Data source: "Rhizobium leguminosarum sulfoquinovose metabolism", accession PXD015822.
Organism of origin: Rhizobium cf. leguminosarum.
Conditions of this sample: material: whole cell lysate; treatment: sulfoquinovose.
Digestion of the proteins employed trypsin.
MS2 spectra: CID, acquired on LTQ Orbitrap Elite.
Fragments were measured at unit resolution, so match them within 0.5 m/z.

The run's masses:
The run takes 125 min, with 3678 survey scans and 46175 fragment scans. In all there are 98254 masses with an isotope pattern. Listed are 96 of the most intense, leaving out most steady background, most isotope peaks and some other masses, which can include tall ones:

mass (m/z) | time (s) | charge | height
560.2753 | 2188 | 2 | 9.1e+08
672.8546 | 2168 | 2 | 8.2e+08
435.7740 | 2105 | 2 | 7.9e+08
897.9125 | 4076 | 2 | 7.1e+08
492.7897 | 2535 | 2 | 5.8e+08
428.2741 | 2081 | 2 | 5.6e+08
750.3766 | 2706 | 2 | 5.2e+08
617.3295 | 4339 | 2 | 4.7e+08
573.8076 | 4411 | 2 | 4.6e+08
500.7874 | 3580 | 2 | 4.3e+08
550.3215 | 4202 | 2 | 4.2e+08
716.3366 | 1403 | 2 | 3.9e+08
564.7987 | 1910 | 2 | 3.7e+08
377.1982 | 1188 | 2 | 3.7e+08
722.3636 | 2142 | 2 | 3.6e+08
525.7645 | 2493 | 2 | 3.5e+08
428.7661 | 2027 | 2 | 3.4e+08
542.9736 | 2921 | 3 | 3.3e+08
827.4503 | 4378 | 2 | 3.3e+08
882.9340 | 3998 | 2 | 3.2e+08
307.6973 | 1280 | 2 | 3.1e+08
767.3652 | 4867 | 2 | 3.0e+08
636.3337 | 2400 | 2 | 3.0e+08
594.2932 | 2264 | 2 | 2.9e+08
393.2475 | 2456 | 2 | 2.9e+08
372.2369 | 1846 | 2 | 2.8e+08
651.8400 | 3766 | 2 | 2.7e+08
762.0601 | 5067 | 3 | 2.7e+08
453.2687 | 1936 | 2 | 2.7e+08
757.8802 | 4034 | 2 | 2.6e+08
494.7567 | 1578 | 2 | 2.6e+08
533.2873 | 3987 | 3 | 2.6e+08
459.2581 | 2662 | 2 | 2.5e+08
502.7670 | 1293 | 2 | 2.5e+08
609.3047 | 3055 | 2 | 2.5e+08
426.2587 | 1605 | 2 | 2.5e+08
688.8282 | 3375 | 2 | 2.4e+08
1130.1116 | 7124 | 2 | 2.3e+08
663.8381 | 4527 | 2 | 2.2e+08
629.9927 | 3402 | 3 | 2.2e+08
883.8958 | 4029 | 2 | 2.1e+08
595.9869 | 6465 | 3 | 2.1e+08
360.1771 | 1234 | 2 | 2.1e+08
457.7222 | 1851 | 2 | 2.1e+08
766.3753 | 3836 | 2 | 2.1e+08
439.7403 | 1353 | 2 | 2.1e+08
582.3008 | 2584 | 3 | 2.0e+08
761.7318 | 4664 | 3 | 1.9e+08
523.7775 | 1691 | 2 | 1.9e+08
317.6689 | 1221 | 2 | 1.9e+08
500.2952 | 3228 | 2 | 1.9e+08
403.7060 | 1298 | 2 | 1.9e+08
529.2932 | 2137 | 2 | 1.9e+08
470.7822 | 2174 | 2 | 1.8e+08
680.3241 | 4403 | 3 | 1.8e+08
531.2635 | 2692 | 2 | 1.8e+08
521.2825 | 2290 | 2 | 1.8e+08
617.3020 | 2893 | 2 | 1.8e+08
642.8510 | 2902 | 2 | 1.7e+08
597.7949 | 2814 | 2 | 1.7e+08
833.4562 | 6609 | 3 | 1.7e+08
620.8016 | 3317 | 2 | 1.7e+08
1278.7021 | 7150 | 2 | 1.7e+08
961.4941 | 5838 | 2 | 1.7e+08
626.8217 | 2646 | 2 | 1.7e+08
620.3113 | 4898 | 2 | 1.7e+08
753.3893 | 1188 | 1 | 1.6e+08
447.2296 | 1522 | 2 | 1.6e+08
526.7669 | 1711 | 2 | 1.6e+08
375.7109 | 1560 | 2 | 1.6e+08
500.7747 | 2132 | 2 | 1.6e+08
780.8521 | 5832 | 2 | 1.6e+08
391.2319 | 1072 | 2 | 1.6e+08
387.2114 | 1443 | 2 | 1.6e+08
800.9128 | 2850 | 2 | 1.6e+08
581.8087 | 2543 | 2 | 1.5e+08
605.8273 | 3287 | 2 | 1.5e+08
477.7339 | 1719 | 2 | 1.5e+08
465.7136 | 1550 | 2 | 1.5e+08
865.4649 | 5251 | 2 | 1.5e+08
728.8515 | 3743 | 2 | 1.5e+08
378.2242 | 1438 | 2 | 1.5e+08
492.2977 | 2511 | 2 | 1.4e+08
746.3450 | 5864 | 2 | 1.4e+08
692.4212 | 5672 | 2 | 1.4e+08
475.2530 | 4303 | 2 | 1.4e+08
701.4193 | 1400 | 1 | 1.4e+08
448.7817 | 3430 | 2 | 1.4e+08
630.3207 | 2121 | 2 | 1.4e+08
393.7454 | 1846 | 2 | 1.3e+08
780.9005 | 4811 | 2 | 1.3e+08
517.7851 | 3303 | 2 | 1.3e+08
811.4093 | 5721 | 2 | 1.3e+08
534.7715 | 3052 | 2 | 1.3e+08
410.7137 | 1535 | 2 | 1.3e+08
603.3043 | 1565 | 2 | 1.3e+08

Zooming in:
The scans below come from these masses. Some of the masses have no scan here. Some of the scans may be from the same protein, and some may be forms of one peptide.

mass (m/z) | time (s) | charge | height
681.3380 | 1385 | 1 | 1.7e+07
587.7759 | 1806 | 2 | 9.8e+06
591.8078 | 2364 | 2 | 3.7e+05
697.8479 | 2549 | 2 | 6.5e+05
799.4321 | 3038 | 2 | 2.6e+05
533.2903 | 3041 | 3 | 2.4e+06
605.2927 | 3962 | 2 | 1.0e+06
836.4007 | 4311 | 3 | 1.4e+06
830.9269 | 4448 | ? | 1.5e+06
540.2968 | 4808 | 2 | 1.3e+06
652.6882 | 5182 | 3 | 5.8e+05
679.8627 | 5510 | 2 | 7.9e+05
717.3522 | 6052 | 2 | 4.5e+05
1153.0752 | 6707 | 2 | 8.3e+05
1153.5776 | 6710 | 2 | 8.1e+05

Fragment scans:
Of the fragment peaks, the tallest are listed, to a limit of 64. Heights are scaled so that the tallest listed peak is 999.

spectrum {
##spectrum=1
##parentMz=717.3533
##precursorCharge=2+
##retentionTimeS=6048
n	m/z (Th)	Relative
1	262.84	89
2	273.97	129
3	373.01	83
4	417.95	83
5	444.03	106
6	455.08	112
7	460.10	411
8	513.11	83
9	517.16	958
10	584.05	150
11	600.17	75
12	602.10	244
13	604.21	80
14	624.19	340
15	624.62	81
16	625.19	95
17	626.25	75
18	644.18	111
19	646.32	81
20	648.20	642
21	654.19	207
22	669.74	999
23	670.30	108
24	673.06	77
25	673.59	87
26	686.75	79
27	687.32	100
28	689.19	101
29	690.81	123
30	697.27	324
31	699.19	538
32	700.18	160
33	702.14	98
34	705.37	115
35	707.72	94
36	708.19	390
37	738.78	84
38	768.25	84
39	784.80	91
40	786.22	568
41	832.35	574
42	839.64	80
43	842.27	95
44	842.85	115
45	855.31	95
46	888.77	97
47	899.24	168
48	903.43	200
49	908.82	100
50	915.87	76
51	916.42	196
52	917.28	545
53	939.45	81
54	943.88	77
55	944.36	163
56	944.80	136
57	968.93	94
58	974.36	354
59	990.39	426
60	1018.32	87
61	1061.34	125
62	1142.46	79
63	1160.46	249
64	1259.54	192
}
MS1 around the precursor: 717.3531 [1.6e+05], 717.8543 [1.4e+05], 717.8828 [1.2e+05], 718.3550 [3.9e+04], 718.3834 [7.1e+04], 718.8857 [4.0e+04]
Candidate: ADWASALAMGWVR
Confidence in the match: near certain, 99%
Peak annotations: 273.97: y2, 460.10: y3, 517.16: y4, 648.20: y5, 832.35: y7, 903.43: y8, 990.39: y9, 1061.34: y10, 624.19: y11²⁺, 373.01: b3, 444.03: b4, 602.10: b6, 786.22: b8, 917.28: b9, 974.36: b10, 1160.46: b11, 1259.54: b12, 513.11: b5-H2O, 584.05: b6-H2O, 697.27: b7-H2O, 768.25: b8-H2O, 899.24: b9-H2O, 1142.46: b11-H2O, 708.19: parent-H2O²⁺

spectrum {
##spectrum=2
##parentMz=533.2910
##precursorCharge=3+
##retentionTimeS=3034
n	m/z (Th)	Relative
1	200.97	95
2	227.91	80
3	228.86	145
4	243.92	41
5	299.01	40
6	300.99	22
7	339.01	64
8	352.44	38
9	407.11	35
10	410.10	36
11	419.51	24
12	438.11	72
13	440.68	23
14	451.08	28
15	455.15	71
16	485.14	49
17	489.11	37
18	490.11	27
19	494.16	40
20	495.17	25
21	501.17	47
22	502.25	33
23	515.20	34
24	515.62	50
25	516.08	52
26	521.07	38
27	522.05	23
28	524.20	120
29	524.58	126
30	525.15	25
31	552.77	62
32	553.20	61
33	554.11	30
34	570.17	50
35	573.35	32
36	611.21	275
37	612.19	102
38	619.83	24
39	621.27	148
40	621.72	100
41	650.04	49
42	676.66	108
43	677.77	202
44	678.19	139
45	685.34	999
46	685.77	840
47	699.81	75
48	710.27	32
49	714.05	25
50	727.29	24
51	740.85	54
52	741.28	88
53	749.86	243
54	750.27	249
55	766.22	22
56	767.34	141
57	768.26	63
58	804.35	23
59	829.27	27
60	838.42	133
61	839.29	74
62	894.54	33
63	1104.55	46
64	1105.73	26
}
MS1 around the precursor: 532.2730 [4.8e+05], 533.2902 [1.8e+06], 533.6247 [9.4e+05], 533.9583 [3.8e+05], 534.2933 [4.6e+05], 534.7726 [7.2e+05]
Candidate: VEAGHPLASYAILEK
Confidence in the match: near certain, 99%
Peak annotations: 894.54: y8, 1104.55: y10, 552.77: y10²⁺, 621.27: y11²⁺, 650.04: y12²⁺, 685.34: y13²⁺, 750.27: y14²⁺, 494.16: b5, 676.66: y13-H2O²⁺, 200.97: a2, 741.28: y14-H2O²⁺ or y14-NH3²⁺, 1105.73: y10+i

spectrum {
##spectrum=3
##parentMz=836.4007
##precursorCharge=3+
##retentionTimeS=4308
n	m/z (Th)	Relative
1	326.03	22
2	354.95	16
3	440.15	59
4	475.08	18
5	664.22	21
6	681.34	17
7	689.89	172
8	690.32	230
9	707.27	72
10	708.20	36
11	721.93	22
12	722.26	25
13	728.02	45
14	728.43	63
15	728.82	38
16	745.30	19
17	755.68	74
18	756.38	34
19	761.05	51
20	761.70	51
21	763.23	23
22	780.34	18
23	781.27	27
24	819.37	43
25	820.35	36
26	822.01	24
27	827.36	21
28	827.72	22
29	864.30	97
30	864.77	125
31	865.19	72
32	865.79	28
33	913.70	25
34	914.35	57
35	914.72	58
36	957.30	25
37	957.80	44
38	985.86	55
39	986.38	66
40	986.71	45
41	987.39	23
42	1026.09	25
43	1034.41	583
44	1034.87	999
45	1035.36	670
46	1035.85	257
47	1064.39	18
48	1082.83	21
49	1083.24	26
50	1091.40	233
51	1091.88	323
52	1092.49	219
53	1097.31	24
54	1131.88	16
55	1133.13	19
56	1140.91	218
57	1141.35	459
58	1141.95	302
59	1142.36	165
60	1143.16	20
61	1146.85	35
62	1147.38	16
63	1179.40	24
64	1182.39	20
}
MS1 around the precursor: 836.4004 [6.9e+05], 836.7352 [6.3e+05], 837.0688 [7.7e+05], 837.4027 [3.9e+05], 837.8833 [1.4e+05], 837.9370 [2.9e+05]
Candidate: LIVNPGSVGC(+57.02)PAYDDELPYYHK
Confidence in the match: near certain, 99%
Peak annotations: 1179.40: y9, 864.77: y14²⁺, 985.86: y17²⁺, 1034.87: y18²⁺, 1091.88: y19²⁺, 1141.35: y20²⁺, 440.15: b4, 819.37: b9-H2O, 690.32: y5-NH3 or y18³⁺

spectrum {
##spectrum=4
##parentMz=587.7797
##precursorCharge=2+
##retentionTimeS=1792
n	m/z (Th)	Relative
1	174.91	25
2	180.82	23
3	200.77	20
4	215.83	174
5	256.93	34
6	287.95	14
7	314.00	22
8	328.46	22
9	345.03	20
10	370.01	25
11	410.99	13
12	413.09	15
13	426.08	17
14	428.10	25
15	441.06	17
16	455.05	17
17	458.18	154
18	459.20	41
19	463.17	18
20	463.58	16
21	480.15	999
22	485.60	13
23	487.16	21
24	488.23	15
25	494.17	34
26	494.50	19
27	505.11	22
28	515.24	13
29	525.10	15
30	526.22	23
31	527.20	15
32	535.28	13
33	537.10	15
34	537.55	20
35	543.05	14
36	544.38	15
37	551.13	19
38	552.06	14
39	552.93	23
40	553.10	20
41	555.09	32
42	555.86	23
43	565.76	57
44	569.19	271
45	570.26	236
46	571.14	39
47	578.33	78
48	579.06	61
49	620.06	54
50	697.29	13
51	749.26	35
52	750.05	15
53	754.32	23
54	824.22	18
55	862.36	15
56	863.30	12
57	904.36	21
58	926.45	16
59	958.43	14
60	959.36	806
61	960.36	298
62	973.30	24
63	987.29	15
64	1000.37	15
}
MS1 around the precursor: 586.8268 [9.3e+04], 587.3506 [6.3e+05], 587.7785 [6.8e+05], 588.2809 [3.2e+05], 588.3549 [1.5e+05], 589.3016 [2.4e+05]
Candidate: SQPLEDC(+57.02)GLR
Confidence in the match: near certain, 99%
Peak annotations: 174.91: y1, 345.03: y3, 505.11: y4, 620.06: y5, 749.26: y6, 959.36: y8, 480.15: y8²⁺, 215.83: b2, 555.09: b5, 487.16: y4-H2O, 960.36: y8+i

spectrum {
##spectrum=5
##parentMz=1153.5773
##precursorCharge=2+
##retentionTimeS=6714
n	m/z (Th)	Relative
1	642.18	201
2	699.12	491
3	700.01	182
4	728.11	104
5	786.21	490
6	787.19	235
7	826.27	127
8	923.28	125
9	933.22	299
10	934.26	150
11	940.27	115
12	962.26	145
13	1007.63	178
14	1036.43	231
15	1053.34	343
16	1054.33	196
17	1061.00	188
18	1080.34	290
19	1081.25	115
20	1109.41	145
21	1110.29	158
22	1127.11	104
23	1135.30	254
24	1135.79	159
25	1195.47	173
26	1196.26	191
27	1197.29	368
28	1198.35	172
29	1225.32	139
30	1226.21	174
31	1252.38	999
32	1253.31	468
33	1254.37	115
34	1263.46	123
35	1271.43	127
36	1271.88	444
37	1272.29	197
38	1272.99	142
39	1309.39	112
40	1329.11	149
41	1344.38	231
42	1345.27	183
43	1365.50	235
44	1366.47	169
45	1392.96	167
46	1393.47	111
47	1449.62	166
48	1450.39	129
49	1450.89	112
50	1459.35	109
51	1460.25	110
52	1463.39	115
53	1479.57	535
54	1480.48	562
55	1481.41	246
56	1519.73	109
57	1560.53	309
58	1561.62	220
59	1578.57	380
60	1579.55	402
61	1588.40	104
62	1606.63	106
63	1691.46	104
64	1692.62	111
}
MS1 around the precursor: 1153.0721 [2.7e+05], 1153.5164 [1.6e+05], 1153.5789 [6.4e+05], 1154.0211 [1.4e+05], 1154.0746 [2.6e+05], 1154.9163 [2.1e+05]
Candidate: AQGVEEIVNLGDFFSGPLEAGR isolated at M+1
Confidence in the match: near certain, 99%
Peak annotations: 642.18: y6, 699.12: y7, 786.21: y8, 933.22: y9, 1080.34: y10, 1195.47: y11, 1252.38: y12, 1365.50: y13, 1479.57: y14, 1578.57: y15, 826.27: b8, 940.27: b9, 1053.34: b10, 1110.29: b11, 1225.32: b12, 1606.63: b15, 923.28: b9-NH3, 1036.43: b10-NH3, 700.01: y7+i, 787.19: y8+i, 934.26: y9+i, 1054.33: b10+i, 1081.25: y10+i, 1253.31: y12+i, 1366.47: y13+i, 1480.48: y14+i, 1579.55: y15+i

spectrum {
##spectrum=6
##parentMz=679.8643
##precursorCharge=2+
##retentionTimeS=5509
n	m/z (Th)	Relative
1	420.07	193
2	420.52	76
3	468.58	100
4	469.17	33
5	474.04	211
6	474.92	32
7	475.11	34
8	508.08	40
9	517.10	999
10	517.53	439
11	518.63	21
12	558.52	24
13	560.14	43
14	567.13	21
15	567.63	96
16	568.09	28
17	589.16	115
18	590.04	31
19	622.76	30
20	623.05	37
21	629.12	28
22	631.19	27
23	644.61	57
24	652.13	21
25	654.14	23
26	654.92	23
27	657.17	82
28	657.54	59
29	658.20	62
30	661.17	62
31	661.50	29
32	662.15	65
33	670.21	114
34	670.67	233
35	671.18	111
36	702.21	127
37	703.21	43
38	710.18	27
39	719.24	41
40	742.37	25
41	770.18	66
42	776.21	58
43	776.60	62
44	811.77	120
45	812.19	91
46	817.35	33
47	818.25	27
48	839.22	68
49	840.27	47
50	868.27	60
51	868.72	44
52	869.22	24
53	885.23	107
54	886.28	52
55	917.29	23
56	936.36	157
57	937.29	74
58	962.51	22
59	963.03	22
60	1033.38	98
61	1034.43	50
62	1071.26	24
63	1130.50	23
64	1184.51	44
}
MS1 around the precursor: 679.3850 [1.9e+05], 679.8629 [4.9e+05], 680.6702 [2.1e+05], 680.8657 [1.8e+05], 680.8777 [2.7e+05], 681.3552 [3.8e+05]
Candidate: (-17.03)-QLTPPHLDWLR
Confidence in the match: near certain, 99%
Peak annotations: 474.04: y3, 589.16: y4, 702.21: y5, 839.22: y6, 420.07: y6²⁺, 936.36: y7, 468.58: y7²⁺, 1033.38: y8, 517.10: y8²⁺, 567.63: y9²⁺, 657.17: b6, 770.18: b7, 885.23: b8, 1184.51: b10, 868.27: b8-NH3, 670.67: parent-H2O²⁺, 474.92: y3+i, 590.04: y4+i, 703.21: y5+i, 840.27: y6+i, 886.28: b8+i, 937.29: y7+i, 1034.43: y8+i

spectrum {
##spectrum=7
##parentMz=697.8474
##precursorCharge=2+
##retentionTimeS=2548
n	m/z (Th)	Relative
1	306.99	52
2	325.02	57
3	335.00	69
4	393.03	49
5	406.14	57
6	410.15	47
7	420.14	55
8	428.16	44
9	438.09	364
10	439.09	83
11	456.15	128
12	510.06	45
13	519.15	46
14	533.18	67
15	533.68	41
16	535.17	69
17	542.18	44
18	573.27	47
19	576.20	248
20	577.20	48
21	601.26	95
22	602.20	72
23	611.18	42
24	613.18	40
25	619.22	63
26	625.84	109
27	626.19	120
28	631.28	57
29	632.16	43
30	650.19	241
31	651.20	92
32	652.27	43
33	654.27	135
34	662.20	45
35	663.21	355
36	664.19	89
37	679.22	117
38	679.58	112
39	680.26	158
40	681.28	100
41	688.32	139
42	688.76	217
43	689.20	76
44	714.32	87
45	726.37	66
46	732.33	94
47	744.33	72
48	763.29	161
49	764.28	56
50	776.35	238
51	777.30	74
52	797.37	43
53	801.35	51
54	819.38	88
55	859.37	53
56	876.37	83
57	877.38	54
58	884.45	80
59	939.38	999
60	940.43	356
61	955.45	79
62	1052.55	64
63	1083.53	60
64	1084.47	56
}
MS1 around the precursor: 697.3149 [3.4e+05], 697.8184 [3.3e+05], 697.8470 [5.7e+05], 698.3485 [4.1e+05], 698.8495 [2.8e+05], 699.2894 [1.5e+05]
Candidate: SGPTIYISGDTAGR
Confidence in the match: near certain, 99%
Peak annotations: 519.15: y5, 576.20: y6, 663.21: y7, 776.35: y8, 939.38: y9, 1052.55: y10, 625.84: y12²⁺, 654.27: y13²⁺, 456.15: b5, 619.22: b6, 732.33: b7, 819.38: b8, 876.37: b9, 325.02: b4-H2O, 438.09: b5-H2O, 601.26: b6-H2O, 714.32: b7-H2O, 801.35: b8-H2O, 428.16: a5, 688.76: parent-H2O²⁺, 439.09: b5-H2O+i, 664.19: y7+i, 777.30: y8+i, 877.38: b9+i, 940.43: y9+i

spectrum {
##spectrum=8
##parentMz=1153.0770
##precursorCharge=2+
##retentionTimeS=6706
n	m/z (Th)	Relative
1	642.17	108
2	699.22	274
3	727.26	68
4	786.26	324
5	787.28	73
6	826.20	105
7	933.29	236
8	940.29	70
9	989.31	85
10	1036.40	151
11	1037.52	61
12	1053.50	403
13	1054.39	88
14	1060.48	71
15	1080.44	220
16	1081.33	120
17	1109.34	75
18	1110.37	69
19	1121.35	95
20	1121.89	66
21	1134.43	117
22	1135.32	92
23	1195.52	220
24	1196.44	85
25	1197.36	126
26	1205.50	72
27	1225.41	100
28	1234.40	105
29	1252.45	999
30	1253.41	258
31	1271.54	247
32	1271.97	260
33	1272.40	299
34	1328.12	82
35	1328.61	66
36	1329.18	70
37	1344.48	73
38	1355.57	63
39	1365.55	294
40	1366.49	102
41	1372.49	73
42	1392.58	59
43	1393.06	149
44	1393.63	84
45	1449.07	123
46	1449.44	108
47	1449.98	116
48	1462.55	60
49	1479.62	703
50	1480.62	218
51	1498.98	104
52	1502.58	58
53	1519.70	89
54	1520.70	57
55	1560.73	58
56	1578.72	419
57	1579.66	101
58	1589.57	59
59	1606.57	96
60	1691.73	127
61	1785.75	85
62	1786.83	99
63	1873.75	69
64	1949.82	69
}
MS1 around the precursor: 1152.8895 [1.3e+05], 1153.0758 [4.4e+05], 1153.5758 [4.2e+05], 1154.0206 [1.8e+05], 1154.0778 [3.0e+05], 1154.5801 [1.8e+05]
Candidate: AQGVEEIVNLGDFFSGPLEAGR
Confidence in the match: near certain, 99%
Peak annotations: 642.17: y6, 699.22: y7, 786.26: y8, 933.29: y9, 1080.44: y10, 1195.52: y11, 1252.45: y12, 1365.55: y13, 1479.62: y14, 1578.72: y15, 1691.73: y16, 1949.82: y18, 727.26: b7, 826.20: b8, 940.29: b9, 1225.41: b12, 1372.49: b13, 1519.70: b14, 1606.57: b15, 1873.75: b18, 1234.40: y12-H2O, 1462.55: y14-NH3, 1560.73: y15-H2O, 1036.40: b10-NH3, 1355.57: b13-NH3, 1502.58: b14-NH3, 1589.57: b15-NH3, 1344.48: a13, 1053.50: b10 or y20²⁺, 787.28: y8+i, 1037.52: b10-NH3+i, 1081.33: y10+i, 1196.44: y11+i, 1253.41: y12+i, 1366.49: y13+i, 1480.62: y14+i, 1520.70: b14+i, 1579.66: y15+i

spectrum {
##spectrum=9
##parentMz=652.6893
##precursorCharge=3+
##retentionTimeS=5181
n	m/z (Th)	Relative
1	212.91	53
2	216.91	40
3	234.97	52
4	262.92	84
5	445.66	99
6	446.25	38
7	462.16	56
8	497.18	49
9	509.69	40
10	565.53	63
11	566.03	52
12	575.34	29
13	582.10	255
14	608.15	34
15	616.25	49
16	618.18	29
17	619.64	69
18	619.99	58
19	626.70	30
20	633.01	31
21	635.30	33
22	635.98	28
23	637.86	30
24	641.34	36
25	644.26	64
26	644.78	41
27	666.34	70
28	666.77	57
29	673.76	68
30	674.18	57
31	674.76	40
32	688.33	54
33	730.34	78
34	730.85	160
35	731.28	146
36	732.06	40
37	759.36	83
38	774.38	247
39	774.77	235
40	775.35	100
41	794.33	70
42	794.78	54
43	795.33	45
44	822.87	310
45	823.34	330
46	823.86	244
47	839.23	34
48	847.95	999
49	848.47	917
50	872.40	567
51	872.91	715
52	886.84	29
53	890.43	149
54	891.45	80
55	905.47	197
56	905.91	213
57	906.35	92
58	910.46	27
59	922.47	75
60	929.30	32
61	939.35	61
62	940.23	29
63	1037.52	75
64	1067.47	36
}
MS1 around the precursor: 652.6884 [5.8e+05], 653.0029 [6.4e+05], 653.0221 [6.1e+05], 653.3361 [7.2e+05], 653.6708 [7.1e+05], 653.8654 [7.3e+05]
Candidate: VLVGQLDEILARPDFDR
Confidence in the match: very likely, 90%
Peak annotations: 730.85: y12²⁺, 823.34: y14²⁺, 872.91: y15²⁺, 582.10: y15³⁺, 497.18: b5

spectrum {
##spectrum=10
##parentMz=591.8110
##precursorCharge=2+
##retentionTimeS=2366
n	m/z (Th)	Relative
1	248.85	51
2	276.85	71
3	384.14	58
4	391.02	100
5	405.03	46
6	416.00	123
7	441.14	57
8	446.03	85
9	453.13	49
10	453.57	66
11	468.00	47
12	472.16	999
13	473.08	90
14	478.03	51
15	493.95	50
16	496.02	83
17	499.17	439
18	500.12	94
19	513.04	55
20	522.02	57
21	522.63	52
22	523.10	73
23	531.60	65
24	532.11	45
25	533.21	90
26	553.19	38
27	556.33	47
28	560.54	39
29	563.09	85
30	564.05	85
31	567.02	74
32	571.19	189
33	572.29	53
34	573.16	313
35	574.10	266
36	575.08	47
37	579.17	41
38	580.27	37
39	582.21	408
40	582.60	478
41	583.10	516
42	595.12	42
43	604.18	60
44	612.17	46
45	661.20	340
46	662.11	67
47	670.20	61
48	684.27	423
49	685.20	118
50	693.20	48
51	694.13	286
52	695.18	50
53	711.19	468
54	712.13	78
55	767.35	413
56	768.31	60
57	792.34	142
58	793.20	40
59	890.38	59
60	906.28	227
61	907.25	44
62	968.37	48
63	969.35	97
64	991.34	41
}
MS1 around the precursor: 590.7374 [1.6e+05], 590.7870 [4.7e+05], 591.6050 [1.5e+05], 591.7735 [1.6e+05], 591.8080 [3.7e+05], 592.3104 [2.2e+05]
Candidate: GEDNPVVPLSR
Confidence in the match: very likely, 85%
Lower-ranked matches: something else - long shot, 15%
Peak annotations: 472.16: y4, 571.19: y5, 767.35: y7, 384.14: y7²⁺, 441.14: y8²⁺, 499.17: y9²⁺, 563.09: y10²⁺, 416.00: b4, 513.04: b5, 612.17: b6, 711.19: b7, 553.19: y5-H2O, 496.02: b5-NH3, 595.12: b6-NH3, 693.20: b7-H2O, 694.13: b7-NH3, 991.34: b10-NH3, 583.10: parent-H2O²⁺, 473.08: y4+i, 572.29: y5+i, 695.18: b7-NH3+i, 712.13: b7+i, 768.31: y7+i

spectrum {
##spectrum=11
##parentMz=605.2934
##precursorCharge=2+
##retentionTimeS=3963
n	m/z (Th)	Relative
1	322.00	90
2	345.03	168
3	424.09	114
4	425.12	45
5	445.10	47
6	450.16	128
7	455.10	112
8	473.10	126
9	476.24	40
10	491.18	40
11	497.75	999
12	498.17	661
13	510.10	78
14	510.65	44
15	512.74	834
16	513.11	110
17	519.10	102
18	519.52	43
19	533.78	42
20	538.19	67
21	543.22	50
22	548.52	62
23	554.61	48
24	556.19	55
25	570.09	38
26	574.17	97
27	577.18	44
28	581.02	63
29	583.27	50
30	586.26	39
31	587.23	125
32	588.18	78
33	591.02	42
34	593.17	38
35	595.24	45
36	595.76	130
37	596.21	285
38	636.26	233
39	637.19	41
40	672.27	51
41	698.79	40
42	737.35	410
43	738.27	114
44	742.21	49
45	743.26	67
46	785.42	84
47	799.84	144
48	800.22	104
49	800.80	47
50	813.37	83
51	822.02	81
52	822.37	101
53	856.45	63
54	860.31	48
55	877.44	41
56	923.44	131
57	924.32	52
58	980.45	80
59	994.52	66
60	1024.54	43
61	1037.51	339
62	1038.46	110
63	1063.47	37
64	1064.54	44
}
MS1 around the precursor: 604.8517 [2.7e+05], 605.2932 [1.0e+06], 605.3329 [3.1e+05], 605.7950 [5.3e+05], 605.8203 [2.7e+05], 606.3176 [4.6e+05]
Candidate: TAGGWTWQFR
Confidence in the match: near certain, 99%
Peak annotations: 322.00: y2, 450.16: y3, 636.26: y4, 737.35: y5, 923.44: y6, 980.45: y7, 1037.51: y8, 519.10: y8²⁺, 473.10: b5, 574.17: b6, 455.10: b5-H2O, 556.19: b6-H2O, 742.21: b7-H2O, 445.10: a5, 860.31: a8, 596.21: parent-H2O²⁺, 637.19: y4+i, 738.27: y5+i, 924.32: y6+i, 1038.46: y8+i

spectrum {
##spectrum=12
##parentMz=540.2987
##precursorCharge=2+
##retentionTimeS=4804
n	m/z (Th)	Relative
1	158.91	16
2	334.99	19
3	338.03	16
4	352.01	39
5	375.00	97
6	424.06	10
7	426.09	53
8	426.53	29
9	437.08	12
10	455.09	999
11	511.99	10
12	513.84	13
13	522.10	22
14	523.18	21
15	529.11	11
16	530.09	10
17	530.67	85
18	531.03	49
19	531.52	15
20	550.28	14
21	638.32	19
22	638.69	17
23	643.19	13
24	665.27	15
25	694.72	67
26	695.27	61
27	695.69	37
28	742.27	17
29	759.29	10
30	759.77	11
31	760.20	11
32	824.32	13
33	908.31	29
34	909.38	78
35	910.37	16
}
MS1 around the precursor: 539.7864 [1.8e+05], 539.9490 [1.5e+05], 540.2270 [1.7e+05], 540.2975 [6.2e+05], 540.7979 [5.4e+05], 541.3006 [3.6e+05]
Candidate: GLPFDIVYR
Confidence in the match: near certain, 99%
Peak annotations: 909.38: y7, 455.09: y7²⁺, 910.37: y7+i

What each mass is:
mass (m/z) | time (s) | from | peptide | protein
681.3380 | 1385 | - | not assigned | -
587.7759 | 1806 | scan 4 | SQPLEDC(+57.02)GLR | NAD(P)-dependent oxidoreductase (A0A7Y2R475)
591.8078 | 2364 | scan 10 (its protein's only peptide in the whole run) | GEDNPVVPLSR | Dihydroxy-acid dehydratase (A0A1L3ZIG5) (rests on one peptide)
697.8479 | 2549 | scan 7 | SGPTIYISGDTAGR | NAD(P)-dependent oxidoreductase (A0A7Y2R475)
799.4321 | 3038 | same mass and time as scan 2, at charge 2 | VEAGHPLASYAILEK | Metallophosphoesterase family protein (A0A7Y2W8Z9)
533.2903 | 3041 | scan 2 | VEAGHPLASYAILEK | Metallophosphoesterase family protein (A0A7Y2W8Z9)
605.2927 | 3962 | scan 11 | TAGGWTWQFR | Metallophosphoesterase family protein (A0A7Y2W8Z9)
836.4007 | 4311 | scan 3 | LIVNPGSVGC(+57.02)PAYDDELPYYHK | Metallophosphoesterase family protein (A0A7Y2W8Z9)
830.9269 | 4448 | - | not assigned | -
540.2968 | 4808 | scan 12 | GLPFDIVYR | Metallophosphoesterase family protein (A0A7Y2W8Z9)
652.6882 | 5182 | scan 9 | VLVGQLDEILARPDFDR | NAD(P)-dependent oxidoreductase (A0A7Y2R475)
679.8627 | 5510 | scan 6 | (-17.03)-QLTPPHLDWLR | Metallophosphoesterase family protein (A0A7Y2W8Z9)
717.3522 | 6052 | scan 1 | ADWASALAMGWVR | Metallophosphoesterase family protein (A0A7Y2W8Z9)
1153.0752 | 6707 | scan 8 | AQGVEEIVNLGDFFSGPLEAGR | Metallophosphoesterase family protein (A0A7Y2W8Z9)
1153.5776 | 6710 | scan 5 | AQGVEEIVNLGDFFSGPLEAGR isolated at M+1 | Metallophosphoesterase family protein (A0A7Y2W8Z9)

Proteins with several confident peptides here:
- Scans 1, 2, 3, 5, 6, 8, 11 and 12: 7 peptides of Metallophosphoesterase family protein (HLI17_29120, A0A7Y2W8Z9, Rhizobium laguerreae). These scans cover residues 25-46, 85-104, 169-215 and 234-246 of its 246 residues.
- Scans 4, 7 and 9: 3 peptides of NAD(P)-dependent oxidoreductase (HLI17_12115, A0A7Y2R475, Rhizobium laguerreae). These scans cover residues 130-153 and 267-283 of its 283 residues.